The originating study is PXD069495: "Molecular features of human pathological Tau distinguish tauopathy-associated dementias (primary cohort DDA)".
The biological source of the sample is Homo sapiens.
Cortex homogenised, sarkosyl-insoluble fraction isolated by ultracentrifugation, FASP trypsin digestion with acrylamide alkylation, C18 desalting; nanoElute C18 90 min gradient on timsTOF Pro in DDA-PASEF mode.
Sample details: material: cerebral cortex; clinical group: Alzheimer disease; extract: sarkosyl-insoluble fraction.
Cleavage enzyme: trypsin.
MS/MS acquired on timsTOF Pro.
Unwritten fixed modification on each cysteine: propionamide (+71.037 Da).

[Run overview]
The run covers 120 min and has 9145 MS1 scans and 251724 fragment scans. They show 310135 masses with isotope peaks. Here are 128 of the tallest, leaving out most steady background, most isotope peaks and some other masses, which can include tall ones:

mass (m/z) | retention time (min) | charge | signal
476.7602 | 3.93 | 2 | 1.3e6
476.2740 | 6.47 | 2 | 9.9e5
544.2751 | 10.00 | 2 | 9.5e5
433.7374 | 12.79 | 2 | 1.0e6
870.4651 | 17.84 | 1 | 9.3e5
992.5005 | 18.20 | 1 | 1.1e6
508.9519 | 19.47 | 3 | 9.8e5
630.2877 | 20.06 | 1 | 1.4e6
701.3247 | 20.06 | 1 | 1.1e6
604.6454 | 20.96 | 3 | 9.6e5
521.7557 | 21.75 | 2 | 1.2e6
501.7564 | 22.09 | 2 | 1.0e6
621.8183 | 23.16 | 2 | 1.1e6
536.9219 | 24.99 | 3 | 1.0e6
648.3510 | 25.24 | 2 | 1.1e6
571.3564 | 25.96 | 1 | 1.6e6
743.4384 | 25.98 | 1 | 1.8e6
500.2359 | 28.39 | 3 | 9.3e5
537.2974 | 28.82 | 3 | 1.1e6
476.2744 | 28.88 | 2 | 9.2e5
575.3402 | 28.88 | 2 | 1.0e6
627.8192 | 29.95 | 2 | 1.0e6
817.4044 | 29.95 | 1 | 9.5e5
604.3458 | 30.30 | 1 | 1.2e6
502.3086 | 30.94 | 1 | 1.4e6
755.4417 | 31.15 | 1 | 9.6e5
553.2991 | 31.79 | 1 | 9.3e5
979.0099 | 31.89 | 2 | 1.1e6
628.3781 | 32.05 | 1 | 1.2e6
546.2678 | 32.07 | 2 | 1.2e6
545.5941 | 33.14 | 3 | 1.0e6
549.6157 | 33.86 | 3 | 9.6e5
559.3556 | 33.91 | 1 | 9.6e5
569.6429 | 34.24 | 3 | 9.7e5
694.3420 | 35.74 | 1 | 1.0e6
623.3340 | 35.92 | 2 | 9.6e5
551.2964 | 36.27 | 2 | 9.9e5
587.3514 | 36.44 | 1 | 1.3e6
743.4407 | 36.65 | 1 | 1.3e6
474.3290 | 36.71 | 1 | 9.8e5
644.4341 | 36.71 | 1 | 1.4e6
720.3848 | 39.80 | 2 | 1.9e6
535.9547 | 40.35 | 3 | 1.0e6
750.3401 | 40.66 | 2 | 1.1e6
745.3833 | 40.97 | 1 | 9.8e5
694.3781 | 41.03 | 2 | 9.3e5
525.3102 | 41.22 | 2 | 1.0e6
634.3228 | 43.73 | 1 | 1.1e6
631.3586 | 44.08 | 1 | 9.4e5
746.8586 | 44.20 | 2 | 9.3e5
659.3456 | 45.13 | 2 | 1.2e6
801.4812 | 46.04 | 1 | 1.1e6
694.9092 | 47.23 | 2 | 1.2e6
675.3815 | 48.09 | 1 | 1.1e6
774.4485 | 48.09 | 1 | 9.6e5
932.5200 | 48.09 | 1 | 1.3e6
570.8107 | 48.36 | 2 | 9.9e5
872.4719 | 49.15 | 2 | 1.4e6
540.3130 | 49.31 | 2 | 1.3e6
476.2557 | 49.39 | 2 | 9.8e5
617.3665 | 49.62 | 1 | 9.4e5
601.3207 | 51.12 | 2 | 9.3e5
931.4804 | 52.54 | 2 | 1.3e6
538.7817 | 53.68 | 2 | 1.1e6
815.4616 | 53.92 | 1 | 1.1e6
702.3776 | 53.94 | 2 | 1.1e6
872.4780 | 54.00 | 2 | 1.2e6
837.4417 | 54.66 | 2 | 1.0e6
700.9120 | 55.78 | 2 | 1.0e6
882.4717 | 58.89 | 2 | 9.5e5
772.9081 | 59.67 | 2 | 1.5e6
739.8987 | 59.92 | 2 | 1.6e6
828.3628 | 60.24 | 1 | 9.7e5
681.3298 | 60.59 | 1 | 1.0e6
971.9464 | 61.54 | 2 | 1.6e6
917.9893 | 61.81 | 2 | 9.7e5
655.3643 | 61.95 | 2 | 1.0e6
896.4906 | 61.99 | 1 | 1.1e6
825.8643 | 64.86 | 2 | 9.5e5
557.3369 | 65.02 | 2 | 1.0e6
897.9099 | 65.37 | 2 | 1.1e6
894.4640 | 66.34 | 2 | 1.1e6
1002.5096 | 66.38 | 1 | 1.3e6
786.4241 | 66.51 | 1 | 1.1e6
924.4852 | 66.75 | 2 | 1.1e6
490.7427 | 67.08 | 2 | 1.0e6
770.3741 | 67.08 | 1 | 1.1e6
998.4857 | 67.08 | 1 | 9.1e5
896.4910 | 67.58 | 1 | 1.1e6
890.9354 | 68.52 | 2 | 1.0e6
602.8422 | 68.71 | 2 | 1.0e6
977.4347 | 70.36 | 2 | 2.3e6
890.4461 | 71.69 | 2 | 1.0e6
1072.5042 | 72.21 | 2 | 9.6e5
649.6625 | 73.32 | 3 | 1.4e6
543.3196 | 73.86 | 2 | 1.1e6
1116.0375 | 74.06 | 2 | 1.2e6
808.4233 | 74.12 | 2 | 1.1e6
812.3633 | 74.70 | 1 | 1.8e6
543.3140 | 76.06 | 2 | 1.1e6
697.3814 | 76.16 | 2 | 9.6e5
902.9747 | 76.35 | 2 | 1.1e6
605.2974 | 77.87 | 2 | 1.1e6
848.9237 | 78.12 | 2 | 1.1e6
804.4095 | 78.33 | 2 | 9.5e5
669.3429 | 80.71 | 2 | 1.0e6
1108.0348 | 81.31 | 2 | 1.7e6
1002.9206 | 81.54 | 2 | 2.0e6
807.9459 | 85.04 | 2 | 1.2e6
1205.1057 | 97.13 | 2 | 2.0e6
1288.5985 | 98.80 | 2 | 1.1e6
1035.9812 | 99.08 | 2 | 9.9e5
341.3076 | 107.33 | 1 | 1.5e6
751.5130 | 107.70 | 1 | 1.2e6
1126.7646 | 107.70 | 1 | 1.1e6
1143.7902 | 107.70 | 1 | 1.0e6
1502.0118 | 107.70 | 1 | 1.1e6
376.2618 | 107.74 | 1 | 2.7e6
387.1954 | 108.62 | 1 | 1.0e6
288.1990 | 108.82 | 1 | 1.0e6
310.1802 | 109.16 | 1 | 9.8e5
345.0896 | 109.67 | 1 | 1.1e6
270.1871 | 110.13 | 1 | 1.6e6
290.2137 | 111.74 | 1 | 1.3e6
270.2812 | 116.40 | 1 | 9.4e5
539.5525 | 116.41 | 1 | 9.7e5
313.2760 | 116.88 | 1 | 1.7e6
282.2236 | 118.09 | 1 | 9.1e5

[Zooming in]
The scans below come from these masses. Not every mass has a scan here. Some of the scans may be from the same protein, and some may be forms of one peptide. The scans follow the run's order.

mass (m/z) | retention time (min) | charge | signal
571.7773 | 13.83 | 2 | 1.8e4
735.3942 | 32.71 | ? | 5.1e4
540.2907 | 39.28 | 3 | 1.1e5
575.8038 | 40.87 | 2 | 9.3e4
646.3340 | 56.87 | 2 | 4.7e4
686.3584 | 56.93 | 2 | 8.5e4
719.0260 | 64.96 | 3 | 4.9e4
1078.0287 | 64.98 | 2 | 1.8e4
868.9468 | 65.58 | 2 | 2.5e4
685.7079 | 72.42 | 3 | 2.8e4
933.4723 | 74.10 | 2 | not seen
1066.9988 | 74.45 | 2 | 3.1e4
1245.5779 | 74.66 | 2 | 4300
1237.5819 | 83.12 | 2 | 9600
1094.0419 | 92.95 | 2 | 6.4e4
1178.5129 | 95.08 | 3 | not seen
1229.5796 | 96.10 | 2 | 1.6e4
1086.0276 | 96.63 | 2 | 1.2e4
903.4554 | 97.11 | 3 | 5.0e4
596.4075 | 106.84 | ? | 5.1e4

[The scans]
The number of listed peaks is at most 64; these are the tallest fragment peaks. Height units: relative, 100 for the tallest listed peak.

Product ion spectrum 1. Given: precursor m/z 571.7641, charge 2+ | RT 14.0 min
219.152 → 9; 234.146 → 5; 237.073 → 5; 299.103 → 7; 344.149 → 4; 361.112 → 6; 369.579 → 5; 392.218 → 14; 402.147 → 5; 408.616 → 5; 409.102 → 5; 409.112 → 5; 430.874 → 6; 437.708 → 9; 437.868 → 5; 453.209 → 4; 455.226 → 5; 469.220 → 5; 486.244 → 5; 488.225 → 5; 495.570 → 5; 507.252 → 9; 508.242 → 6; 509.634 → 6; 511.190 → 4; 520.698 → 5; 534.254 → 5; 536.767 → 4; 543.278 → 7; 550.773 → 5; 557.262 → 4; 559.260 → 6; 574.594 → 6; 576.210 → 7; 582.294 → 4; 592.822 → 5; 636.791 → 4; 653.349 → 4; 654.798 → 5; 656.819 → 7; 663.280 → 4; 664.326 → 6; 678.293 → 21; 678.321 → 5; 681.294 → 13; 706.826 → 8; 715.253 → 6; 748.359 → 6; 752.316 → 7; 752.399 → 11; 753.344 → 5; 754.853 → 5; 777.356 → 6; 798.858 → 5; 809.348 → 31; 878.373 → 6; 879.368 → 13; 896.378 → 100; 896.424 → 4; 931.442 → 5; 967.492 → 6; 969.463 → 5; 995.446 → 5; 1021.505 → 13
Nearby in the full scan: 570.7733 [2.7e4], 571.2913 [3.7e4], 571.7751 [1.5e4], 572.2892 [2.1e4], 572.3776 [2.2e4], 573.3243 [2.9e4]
Peptide candidates: {"FVSGACDASSK": "firm, 99%"}
Fragment ions: [(219.152, "a2"), (234.146, "y2"), (392.218, "y4"), (663.280, "y6-H2O"), (681.294, "y6"), (752.316, "y7"), (809.348, "y8"), (878.373, "y9-H2O"), (879.368, "y9-NH3"), (896.378, "y9"), (995.446, "y10")]

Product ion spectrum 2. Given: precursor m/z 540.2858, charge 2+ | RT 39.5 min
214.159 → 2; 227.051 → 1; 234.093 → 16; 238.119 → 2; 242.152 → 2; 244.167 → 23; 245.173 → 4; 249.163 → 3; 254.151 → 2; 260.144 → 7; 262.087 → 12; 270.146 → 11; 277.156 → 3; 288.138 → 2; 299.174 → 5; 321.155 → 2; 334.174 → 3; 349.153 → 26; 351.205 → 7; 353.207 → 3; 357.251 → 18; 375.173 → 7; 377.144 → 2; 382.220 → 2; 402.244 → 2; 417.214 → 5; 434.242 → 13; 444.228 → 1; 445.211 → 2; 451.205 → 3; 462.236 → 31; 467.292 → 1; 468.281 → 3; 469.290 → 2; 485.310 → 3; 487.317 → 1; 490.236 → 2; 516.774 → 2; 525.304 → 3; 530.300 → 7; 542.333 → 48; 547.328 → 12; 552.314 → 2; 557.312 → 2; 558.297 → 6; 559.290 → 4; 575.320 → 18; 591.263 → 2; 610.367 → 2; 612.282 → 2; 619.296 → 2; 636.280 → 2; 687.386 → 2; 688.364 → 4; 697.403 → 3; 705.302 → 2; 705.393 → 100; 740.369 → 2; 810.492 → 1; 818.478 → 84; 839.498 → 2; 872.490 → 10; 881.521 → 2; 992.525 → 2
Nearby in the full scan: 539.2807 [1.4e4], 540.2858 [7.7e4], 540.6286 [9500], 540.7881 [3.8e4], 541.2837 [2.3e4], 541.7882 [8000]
Peptide candidates: {"SCLYGQLPK": "firm, 99%"}
Fragment ions: [(234.093, "a2"), (242.152, "int(QL)"), (244.167, "y2"), (249.163, "int(LY-CO)"), (260.144, "int(CL-CO)"), (262.087, "b2"), (277.156, "int(LY)"), (288.138, "int(CL)"), (299.174, "int(GQL)"), (349.153, "int(YGQ)"), (353.207, "y6++"), (357.251, "y3"), (375.173, "b3"), (451.205, "int(CLY)"), (462.236, "int(LYGQ)"), (468.281, "y4-NH3"), (485.310, "y4"), (525.304, "y5-NH3"), (542.333, "y5"), (688.364, "y6-NH3"), (705.302, "b6-H2O"), (705.393, "y6"), (818.478, "y7"), (992.525, "y8")]

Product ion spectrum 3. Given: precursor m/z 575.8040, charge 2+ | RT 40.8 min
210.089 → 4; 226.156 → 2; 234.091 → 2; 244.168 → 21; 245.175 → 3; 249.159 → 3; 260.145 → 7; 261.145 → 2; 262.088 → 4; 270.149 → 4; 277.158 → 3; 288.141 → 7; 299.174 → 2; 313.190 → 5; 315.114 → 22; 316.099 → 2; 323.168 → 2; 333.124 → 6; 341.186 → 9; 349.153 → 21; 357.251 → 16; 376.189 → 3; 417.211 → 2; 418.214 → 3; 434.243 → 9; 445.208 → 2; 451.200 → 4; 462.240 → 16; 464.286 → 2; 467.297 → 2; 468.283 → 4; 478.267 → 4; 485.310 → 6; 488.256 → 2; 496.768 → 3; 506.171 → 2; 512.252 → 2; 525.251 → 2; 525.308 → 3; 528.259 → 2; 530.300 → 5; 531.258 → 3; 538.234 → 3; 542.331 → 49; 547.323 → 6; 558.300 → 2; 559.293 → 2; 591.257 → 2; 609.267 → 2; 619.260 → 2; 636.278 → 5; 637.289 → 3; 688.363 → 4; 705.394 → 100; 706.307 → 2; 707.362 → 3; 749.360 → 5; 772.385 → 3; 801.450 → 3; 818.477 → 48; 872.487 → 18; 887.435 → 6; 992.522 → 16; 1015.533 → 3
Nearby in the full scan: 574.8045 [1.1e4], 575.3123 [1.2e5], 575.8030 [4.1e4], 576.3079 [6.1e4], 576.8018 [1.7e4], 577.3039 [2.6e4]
Relative to scan 2, the neutral mass is about 71.04 Da heavier. The peaks in common include that scan's y2, y3, y4, y5, y6, y7 and y8. Moved by the same mass: that scan's b2 to 333.124 (b3 here).
Peptide candidates: {"ASCLYGQLPK": "firm, 99%"}
Fragment ions: [(226.156, "y2-H2O"), (234.091, "int(SC-CO)"), (244.168, "y2"), (249.159, "int(LY-CO)"), (260.145, "int(CL-CO)"), (262.088, "int(SC)"), (277.158, "int(LY)"), (288.141, "int(CL)"), (299.174, "int(GQL)"), (315.114, "b3-H2O"), (333.124, "b3"), (349.153, "int(YGQ)"), (357.251, "y3"), (451.200, "int(CLY)"), (467.297, "y4-H2O"), (468.283, "y4-NH3"), (485.310, "y4"), (488.256, "y8-NH3++"), (496.768, "y8++"), (525.308, "y5-NH3"), (538.234, "int(SCLY)"), (542.331, "y5"), (591.257, "b5-H2O"), (609.267, "b5"), (688.363, "y6-NH3"), (705.394, "y6"), (801.450, "y7-NH3"), (818.477, "y7"), (992.522, "y8")]

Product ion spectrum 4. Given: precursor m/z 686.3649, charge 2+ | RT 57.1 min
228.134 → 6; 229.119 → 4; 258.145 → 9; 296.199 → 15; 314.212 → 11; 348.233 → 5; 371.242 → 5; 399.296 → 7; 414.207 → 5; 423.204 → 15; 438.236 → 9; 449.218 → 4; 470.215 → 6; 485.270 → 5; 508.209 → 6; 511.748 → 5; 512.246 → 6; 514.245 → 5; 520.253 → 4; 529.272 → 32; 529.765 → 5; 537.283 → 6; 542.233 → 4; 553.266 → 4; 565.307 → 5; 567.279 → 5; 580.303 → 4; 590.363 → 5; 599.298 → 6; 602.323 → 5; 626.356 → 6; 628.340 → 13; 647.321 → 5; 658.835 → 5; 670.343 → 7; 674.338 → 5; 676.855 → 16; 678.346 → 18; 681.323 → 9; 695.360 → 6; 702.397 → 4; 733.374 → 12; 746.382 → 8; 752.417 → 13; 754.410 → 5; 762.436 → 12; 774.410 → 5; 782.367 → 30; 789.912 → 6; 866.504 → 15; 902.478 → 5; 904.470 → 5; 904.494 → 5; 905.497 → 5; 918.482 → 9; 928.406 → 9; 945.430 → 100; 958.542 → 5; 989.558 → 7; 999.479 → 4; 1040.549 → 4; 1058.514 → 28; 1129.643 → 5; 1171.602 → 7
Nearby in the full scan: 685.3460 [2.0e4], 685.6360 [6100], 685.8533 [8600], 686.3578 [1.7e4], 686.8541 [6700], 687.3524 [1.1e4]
Peptide candidates: {"ISLIYTNYEAGK": "firm, 99%"}
Fragment ions: [(258.145, "y3-NH3"), (296.199, "b3-H2O"), (314.212, "b3"), (508.209, "int(TNYE)"), (529.765, "y9++"), (567.279, "y5"), (590.363, "b5"), (681.323, "y6"), (782.367, "y7"), (928.406, "y8-NH3"), (945.430, "y8"), (1058.514, "y9"), (1171.602, "y10")]

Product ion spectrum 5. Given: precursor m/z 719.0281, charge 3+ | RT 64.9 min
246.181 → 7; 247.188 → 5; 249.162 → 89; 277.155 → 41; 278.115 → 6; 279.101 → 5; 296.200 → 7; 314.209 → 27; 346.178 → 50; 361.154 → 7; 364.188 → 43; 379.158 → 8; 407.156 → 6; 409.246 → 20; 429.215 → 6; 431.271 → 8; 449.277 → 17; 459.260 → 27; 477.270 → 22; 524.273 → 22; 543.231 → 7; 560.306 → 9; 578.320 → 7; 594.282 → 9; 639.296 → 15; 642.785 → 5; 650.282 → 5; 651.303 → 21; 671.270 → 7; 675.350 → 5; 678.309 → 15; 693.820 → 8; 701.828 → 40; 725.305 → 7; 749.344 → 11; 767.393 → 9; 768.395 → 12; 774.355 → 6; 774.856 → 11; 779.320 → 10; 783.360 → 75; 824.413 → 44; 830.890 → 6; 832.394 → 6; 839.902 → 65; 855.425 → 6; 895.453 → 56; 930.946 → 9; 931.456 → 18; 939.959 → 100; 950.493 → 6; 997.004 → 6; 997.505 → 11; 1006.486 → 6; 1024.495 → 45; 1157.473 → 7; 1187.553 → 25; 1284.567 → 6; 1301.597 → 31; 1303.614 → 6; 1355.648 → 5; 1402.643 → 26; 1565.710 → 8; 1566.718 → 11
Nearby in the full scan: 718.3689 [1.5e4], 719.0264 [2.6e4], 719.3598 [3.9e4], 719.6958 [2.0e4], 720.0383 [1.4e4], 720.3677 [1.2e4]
Peptide candidates: {"YISLIYTNYEAGKDDYVK": "firm, 99%"}
Fragment ions: [(246.181, "y2"), (249.162, "a2"), (277.155, "b2"), (278.115, "int(NY)"), (314.209, "int(ISL)"), (346.178, "b3-H2O"), (364.188, "b3"), (407.156, "int(NYE)"), (409.246, "y3"), (449.277, "a4"), (459.260, "b4-H2O"), (477.270, "b4"), (524.273, "y4"), (594.282, "y10++"), (639.296, "y5"), (642.785, "y11-NH3++"), (651.303, "y11++"), (701.828, "y12++"), (767.393, "y6"), (774.355, "y13-H2O++"), (774.856, "y13-H2O++ M+1"), (783.360, "y13++"), (824.413, "y7"), (830.890, "y14-H2O++"), (839.902, "y14++"), (895.453, "y8"), (930.946, "y16-H2O++"), (931.456, "y16-NH3++"), (939.959, "y16++"), (950.493, "b8-H2O"), (1006.486, "y9-H2O"), (1024.495, "y9"), (1187.553, "y10"), (1284.567, "y11-NH3"), (1301.597, "y11"), (1402.643, "y12"), (1565.710, "y13"), (1566.718, "y13 M+1")]

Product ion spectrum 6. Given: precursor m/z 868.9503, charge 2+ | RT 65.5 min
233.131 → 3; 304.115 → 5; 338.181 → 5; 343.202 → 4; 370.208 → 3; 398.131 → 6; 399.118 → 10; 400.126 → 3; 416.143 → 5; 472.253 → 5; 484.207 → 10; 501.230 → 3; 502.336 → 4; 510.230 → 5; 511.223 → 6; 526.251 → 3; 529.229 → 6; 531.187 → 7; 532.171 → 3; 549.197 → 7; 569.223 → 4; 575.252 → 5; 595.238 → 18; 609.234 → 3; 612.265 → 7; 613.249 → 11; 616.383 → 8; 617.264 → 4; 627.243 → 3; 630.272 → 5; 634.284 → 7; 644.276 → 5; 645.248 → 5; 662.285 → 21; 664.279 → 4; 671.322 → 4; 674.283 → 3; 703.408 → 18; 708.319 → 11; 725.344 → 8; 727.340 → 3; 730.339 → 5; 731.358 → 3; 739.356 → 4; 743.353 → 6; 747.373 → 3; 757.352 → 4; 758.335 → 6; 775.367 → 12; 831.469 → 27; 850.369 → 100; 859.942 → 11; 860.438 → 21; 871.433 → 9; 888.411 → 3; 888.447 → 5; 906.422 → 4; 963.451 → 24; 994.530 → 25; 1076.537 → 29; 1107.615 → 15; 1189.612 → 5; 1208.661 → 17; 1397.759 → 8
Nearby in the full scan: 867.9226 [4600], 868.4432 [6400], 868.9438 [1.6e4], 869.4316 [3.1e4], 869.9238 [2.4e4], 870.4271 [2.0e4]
Peptide candidates: {"QDGDLTLYQSNTILR": "firm, 99%"}
Fragment ions: [(398.131, "b4-H2O"), (399.118, "b4-NH3"), (416.143, "b4"), (501.230, "a5"), (502.336, "y4"), (529.229, "b5"), (612.265, "b6-H2O"), (613.249, "b6-NH3"), (616.383, "y5"), (630.272, "b6"), (703.408, "y6"), (725.344, "b7-H2O"), (743.353, "b7"), (831.469, "y7"), (859.942, "prec-H2O++"), (860.438, "prec-NH3++"), (888.411, "b8-H2O"), (906.422, "b8"), (994.530, "y8"), (1107.615, "y9"), (1208.661, "y10")]

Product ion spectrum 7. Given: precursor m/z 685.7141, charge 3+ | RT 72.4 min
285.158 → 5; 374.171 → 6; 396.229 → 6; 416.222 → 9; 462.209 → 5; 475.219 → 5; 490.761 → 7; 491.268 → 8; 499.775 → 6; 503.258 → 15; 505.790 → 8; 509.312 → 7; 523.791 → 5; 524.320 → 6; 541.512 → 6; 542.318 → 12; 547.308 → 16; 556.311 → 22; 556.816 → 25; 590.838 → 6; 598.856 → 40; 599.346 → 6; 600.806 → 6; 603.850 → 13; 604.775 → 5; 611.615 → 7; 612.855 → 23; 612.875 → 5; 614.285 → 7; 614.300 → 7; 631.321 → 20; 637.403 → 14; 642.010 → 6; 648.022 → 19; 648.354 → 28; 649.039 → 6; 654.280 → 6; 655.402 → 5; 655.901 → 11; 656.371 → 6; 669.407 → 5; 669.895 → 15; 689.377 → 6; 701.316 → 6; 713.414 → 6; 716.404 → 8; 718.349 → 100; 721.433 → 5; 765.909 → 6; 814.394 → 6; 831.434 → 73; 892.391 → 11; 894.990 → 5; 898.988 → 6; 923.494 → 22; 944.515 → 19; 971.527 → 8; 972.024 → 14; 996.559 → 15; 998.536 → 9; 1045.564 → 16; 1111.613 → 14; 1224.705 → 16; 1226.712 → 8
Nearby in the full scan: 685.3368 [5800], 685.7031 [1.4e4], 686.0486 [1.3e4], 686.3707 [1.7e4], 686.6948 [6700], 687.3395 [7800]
Peptide candidates: {"LPGQLKPFETLLSQNQGGK": "firm, 99%"}
Fragment ions: [(374.171, "int(PFE)"), (396.229, "b4"), (416.222, "y8++"), (475.219, "int(PFET)"), (503.258, "y5"), (505.790, "b9++"), (509.312, "b5"), (524.320, "int(PGQLK)"), (547.308, "b10-H2O++"), (556.311, "b10++"), (556.816, "b10++ M+1"), (603.850, "b11-H2O++"), (612.855, "b11++"), (614.285, "y6-NH3"), (631.321, "y6"), (637.403, "b6"), (648.022, "y18+++"), (648.354, "y18+++ M+1"), (669.407, "b12++"), (701.316, "y7-NH3"), (718.349, "y7"), (814.394, "y8-NH3"), (831.434, "y8"), (944.515, "y9"), (971.527, "y18++"), (972.024, "y18++ M+1"), (1045.564, "y10"), (1111.613, "b10"), (1224.705, "b11")]

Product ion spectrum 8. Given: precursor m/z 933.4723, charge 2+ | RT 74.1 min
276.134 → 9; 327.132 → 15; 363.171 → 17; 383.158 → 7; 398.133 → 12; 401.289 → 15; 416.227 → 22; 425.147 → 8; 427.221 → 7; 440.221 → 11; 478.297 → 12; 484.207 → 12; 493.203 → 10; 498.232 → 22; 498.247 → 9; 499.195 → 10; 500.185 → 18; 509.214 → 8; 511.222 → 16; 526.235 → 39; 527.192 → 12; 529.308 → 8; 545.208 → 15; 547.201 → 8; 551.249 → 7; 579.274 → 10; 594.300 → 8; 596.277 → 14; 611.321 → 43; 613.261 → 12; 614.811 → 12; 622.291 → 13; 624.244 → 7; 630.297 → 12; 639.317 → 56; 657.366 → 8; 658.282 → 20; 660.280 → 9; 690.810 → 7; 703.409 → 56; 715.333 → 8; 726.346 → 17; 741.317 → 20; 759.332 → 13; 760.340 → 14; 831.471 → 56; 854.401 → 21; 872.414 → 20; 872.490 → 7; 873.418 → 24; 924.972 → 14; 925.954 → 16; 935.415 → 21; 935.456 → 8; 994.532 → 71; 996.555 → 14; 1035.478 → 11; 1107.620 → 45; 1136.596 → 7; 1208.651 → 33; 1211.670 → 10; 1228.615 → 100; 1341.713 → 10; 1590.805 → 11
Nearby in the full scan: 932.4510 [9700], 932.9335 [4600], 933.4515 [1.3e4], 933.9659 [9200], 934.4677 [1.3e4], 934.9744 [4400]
Peptide candidates: {"FQD(-18.01)GDLTLYQSNTILR": "tentative, 45%", "FQDGD(-18.01)LTLYQSNTILR": "tentative, 45%"}
Fragment ions (best match): [(276.134, "b2"), (383.158, "int(D(-18.01)GDL)"), (398.133, "int(QD(-18.01)GD)"), (401.289, "y3"), (493.203, "int(YQSN)"), (527.192, "b5-H2O"), (545.208, "b5"), (658.282, "b6"), (703.409, "y6"), (741.317, "b7-H2O"), (759.332, "b7"), (831.471, "y7"), (854.401, "b8-H2O"), (872.414, "b8"), (924.972, "prec-NH3++"), (994.532, "y8"), (1035.478, "b9"), (1107.620, "y9"), (1208.651, "y10"), (1590.805, "y14")]

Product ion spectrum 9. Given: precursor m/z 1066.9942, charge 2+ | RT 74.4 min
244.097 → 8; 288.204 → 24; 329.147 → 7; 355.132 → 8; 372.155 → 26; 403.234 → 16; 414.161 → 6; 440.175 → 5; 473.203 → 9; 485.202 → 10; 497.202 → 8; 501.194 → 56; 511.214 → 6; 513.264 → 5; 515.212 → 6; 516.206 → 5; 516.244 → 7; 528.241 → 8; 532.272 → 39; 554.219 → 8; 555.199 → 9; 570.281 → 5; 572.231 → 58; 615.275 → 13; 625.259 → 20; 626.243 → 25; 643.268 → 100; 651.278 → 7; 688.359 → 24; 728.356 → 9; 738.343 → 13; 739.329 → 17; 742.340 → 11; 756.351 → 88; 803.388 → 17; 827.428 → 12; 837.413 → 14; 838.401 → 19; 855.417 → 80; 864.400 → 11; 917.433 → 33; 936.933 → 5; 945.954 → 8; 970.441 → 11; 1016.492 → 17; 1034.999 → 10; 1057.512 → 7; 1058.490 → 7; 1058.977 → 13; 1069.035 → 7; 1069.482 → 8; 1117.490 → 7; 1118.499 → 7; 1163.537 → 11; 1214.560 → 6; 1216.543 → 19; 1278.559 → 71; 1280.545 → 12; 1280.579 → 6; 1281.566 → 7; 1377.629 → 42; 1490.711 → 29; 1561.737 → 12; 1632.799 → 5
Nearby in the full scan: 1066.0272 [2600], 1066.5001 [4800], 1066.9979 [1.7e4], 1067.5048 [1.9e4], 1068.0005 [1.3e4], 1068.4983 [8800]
Peptide candidates: {"DQQEAALVDM(+15.99)VNDGVEDLR": "firm, 99%"}
Fragment ions: [(244.097, "b2"), (288.204, "y2"), (329.147, "int(QEA)"), (372.155, "b3"), (403.234, "y3"), (501.194, "b4"), (532.272, "y4"), (554.219, "b5-H2O"), (555.199, "b5-NH3"), (572.231, "b5"), (615.275, "a6"), (625.259, "b6-H2O"), (626.243, "b6-NH3"), (643.268, "b6"), (688.359, "y6"), (728.356, "a7"), (738.343, "b7-H2O"), (739.329, "b7-NH3"), (756.351, "b7"), (803.388, "y7"), (827.428, "a8"), (837.413, "b8-H2O"), (838.401, "b8-NH3"), (855.417, "b8"), (917.433, "y8"), (936.933, "y17-NH3++"), (970.441, "b9"), (1016.492, "y9"), (1058.490, "prec-NH3++"), (1117.490, "b10"), (1118.499, "b10 M+1"), (1163.537, "y10"), (1214.560, "y11-CH4SO"), (1216.543, "b11"), (1278.559, "y11"), (1377.629, "y12"), (1490.711, "y13"), (1561.737, "y14"), (1632.799, "y15")]

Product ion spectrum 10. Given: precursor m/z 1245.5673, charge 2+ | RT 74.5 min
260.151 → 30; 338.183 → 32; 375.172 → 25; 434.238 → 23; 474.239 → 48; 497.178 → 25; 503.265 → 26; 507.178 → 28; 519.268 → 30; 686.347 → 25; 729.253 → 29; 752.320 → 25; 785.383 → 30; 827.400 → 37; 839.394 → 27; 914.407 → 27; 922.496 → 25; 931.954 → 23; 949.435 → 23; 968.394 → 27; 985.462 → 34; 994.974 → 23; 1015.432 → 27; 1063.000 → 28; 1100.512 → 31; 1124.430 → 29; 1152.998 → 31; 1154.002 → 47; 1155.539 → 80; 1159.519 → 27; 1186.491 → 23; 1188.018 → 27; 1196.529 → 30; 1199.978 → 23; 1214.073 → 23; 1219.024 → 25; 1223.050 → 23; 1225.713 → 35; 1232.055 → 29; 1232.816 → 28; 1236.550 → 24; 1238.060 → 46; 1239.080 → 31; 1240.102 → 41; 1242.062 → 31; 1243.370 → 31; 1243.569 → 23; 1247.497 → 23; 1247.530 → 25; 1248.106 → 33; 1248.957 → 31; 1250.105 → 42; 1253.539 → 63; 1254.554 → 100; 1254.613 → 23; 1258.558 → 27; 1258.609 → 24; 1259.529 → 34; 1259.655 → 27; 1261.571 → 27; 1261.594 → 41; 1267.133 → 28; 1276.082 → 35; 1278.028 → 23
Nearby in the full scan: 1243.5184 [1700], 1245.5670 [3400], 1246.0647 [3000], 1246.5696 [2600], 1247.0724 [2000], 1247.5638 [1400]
Peptide candidates: {"VSCLGVTDDGM(+15.99)AVATGSW(+15.99)DSFLR": "speculative, 35%", "anything else": "fair, 65%"}
Fragment ions: [(474.239, "b4"), (839.394, "y6"), (1155.539, "y10"), (1236.550, "prec-H2O++"), (1254.613, "y11")]

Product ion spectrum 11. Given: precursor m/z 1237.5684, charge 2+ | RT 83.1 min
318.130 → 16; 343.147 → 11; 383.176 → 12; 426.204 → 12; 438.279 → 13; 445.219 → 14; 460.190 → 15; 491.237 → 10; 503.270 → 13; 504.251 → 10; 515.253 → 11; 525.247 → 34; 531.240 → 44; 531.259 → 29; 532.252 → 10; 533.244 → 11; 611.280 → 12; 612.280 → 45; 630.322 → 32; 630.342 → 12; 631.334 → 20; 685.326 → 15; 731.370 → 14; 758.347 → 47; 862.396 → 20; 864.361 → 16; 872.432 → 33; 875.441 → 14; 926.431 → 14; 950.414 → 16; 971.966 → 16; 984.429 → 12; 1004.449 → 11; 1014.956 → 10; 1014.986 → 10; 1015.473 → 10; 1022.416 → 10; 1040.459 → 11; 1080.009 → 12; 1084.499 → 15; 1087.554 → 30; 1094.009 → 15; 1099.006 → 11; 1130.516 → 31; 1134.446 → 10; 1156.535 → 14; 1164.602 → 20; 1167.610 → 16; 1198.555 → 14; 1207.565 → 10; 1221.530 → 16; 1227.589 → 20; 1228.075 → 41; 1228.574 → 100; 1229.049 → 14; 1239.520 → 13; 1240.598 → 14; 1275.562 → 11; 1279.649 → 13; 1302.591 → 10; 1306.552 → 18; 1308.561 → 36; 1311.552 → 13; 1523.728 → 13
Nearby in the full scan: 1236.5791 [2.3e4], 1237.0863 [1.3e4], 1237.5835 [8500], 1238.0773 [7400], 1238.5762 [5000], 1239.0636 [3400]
Peptide candidates: {"VSCLGVTDDGMAVATGSW(+15.99)DSFLR": "speculative, 35%", "anything else": "fair, 65%"}
Fragment ions: [(531.259, "b5"), (630.322, "b6"), (731.370, "b7"), (926.431, "y7"), (1084.499, "y9"), (1229.049, "prec-NH3++")]

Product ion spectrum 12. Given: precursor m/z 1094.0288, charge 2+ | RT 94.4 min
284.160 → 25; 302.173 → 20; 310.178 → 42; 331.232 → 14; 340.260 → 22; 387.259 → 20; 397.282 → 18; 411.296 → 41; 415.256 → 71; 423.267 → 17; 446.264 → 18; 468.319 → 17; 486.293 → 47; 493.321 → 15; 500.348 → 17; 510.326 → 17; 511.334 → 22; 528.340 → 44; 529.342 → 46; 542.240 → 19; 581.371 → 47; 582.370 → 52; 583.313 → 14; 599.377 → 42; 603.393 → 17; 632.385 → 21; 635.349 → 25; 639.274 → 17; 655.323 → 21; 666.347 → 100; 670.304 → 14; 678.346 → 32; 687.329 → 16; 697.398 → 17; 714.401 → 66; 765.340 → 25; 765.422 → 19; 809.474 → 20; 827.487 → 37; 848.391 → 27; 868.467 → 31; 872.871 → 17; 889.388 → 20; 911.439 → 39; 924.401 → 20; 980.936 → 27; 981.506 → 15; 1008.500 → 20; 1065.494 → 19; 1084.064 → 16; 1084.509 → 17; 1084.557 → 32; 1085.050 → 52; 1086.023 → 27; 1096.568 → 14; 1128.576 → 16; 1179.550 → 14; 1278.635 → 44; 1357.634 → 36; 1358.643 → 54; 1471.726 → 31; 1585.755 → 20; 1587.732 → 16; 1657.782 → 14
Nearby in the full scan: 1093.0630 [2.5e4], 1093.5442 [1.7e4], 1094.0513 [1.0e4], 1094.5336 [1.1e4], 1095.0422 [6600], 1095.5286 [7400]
Peptide candidates: not identified

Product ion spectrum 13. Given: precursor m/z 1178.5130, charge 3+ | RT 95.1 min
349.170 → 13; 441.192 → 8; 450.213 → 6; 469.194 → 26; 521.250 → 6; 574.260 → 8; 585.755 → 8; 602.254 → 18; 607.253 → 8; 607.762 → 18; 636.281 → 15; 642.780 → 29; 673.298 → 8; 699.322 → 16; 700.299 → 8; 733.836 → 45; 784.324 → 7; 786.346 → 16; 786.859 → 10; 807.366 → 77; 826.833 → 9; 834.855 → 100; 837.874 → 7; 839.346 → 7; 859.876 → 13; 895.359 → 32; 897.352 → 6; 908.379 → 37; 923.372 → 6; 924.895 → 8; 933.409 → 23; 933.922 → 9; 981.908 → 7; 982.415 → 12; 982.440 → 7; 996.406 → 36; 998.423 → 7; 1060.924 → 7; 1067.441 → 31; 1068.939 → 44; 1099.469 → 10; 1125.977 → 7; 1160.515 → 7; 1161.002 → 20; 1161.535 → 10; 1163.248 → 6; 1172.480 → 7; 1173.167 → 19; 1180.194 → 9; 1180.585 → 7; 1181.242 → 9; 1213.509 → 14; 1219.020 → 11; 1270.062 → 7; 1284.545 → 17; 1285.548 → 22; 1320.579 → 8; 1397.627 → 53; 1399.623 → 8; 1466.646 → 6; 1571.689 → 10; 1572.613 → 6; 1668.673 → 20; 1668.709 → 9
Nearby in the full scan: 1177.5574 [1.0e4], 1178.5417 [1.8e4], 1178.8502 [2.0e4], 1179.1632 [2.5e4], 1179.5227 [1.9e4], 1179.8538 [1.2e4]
Peptide candidates: {"QS(+79.97)FTGHVSDINAVSFFPNGYAFATGSDDATCR": "speculative, 35%", "QSFT(+79.97)GHVSDINAVSFFPNGYAFATGSDDATCR": "speculative, 25%", "QSFTGHVS(+79.97)DINAVSFFPNGYAFATGSDDATCR": "speculative, 15%", "QSFTGHVSDINAVSFFPNGY(+79.97)AFATGSDDATCR": "speculative, 5%", "anything else": "speculative, 20%"}
Fragment ions (best match): [(349.170, "y2"), (450.213, "y3"), (521.250, "y4"), (607.762, "y11++"), (636.281, "y5"), (895.359, "y8"), (996.406, "y9"), (1067.441, "y10"), (1160.515, "b21++"), (1285.548, "y12")]

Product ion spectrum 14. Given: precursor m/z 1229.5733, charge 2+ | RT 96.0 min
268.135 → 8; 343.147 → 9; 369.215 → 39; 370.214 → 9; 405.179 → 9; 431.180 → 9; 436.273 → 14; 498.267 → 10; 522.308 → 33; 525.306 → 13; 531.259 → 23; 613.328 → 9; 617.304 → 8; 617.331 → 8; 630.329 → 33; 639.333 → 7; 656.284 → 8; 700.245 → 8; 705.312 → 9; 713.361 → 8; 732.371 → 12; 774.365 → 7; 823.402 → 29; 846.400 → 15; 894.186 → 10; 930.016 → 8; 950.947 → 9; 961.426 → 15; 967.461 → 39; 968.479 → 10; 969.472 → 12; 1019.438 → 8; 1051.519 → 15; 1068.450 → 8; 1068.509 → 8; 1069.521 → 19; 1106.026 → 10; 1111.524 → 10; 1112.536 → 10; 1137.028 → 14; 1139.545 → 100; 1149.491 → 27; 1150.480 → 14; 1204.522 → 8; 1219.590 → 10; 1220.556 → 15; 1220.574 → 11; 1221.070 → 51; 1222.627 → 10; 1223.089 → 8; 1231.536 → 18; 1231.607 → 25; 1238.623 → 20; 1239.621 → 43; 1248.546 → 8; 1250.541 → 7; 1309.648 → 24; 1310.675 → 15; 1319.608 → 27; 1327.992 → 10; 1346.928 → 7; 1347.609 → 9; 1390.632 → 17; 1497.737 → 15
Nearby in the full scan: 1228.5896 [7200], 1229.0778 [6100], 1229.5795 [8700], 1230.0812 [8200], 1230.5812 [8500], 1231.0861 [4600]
Peptide candidates: {"VSCLGVTDDGMAVATGSWDSFLR": "firm, 99%"}
Fragment ions: [(343.147, "b3-H2O"), (522.308, "y4"), (531.259, "b5"), (630.329, "b6"), (713.361, "b7-H2O"), (823.402, "y6"), (846.400, "b8"), (961.426, "b9"), (967.461, "y8"), (1068.509, "y9"), (1139.545, "y10"), (1149.491, "b11"), (1220.574, "prec-H2O++"), (1221.070, "prec-NH3++"), (1238.623, "y11"), (1309.648, "y12"), (1319.608, "b13"), (1390.632, "b14")]

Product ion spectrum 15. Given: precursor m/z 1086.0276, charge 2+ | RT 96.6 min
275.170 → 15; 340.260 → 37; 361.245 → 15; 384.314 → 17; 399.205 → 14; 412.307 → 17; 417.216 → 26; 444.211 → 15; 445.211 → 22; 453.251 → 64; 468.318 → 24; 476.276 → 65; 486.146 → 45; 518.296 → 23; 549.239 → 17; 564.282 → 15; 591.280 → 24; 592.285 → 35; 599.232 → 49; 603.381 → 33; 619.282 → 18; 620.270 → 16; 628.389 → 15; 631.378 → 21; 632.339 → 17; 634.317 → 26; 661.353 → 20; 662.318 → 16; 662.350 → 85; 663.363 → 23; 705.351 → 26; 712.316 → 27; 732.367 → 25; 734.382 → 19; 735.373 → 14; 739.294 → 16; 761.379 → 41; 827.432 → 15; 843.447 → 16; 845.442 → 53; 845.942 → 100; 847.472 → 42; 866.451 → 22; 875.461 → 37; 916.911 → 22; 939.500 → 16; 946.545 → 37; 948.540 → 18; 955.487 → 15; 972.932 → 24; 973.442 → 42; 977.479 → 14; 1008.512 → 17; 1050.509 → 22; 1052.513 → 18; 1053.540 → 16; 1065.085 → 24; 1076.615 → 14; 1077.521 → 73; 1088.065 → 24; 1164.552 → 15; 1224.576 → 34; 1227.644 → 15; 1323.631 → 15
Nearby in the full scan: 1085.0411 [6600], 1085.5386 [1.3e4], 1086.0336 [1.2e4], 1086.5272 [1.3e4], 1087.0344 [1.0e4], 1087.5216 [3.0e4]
Peptide candidates: {"LLLAGYDDFNCNVWDTLK": "firm, 99%"}
Fragment ions: [(340.260, "b3"), (361.245, "y3"), (468.318, "b5"), (476.276, "y4"), (631.378, "b6"), (662.350, "y5"), (875.461, "y7"), (972.932, "y16++"), (973.442, "y16++ M+1"), (1008.512, "b9"), (1077.521, "prec-NH3++")]

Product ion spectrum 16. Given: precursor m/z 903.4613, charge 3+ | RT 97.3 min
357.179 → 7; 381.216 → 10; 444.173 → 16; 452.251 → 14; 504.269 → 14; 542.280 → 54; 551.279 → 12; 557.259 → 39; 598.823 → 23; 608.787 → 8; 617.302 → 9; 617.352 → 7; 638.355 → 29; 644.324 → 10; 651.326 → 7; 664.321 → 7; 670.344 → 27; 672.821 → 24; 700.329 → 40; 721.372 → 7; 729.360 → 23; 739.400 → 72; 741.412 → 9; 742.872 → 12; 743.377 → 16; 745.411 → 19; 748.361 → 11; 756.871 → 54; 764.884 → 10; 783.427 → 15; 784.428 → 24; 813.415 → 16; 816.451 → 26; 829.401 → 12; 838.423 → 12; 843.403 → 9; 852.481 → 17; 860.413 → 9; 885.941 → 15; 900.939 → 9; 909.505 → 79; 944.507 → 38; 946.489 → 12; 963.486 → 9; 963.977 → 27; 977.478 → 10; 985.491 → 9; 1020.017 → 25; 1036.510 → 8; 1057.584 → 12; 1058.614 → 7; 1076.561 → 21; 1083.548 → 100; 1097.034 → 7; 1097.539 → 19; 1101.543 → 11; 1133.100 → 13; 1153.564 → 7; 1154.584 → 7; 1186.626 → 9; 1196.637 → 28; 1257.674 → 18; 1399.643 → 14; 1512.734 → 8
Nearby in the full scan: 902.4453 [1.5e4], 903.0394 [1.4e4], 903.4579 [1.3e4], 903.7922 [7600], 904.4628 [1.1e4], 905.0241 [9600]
Peptide candidates: {"ADQELLLYSHDNIICGITSVAFSK": "firm, 99%"}
Fragment ions: [(381.216, "y3"), (444.173, "b4"), (452.251, "y4"), (542.280, "y10++"), (557.259, "b5"), (598.823, "y11++"), (638.355, "y6"), (670.344, "b6"), (700.329, "b12++"), (739.400, "y7"), (748.361, "b13-NH3++"), (756.871, "b13++"), (783.427, "b7"), (813.415, "b14++"), (838.423, "y15++"), (852.481, "y8"), (909.505, "y9"), (946.489, "b8"), (963.486, "y17++"), (985.491, "b17++"), (1020.017, "y18++"), (1076.561, "y19++"), (1083.548, "y10"), (1133.100, "y20++"), (1153.564, "b10-NH3"), (1196.637, "y11"), (1399.643, "b12"), (1512.734, "b13")]

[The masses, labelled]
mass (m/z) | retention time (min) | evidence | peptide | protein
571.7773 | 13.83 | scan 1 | FVSGACDASSK | GNB4
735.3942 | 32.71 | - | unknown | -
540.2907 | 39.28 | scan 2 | SCLYGQLPK | GSTP1
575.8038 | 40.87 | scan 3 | ASCLYGQLPK | GSTP1
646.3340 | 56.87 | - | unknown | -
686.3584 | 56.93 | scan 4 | ISLIYTNYEAGK | GSTP1
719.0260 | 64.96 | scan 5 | YISLIYTNYEAGKDDYVK | GSTP1
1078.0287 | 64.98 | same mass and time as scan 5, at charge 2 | YISLIYTNYEAGKDDYVK | GSTP1
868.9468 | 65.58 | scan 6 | QDGDLTLYQSNTILR | GSTP1
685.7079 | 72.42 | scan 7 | LPGQLKPFETLLSQNQGGK | GSTP1
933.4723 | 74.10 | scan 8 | FQD(-18.01)GDLTLYQSNTILR (site uncertain) | GSTP1
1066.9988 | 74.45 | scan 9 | DQQEAALVDM(+15.99)VNDGVEDLR | GSTP1
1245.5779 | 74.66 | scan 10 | VSCLGVTDDGM(+15.99)AVATGSW(+15.99)DSFLR (only a guess) | GNB4, if the peptide is right
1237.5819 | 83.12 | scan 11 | VSCLGVTDDGMAVATGSW(+15.99)DSFLR (only a guess) | GNB4, if the peptide is right
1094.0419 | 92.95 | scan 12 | unknown | -
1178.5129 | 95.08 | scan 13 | QS(+79.97)FTGHVSDINAVSFFPNGYAFATGSDDATCR (only a guess) | GNB4, if the peptide is right
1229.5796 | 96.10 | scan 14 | VSCLGVTDDGMAVATGSWDSFLR | GNB4
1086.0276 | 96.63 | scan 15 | LLLAGYDDFNCNVWDTLK | GNB4
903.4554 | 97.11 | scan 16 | ADQELLLYSHDNIICGITSVAFSK | GNB4
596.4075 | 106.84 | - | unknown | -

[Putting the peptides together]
- Scans 1, 14, 15 and 16: 4 peptides of Guanine nucleotide-binding protein subunit beta-4 (GNB4, Q9HAV0). These scans cover residues 199-209, 257-280, 284-301 and 315-337 of its 340 residues. Scans 10, 11 and 13 may belong here too.
- Scans 2, 3, 4, 5, 6, 7, 8 and 9: 8 peptides of Glutathione S-transferase P (GSTP1, P09211). These scans cover residues 46-71, 83-101, 104-121 and 123-141 of its 210 residues.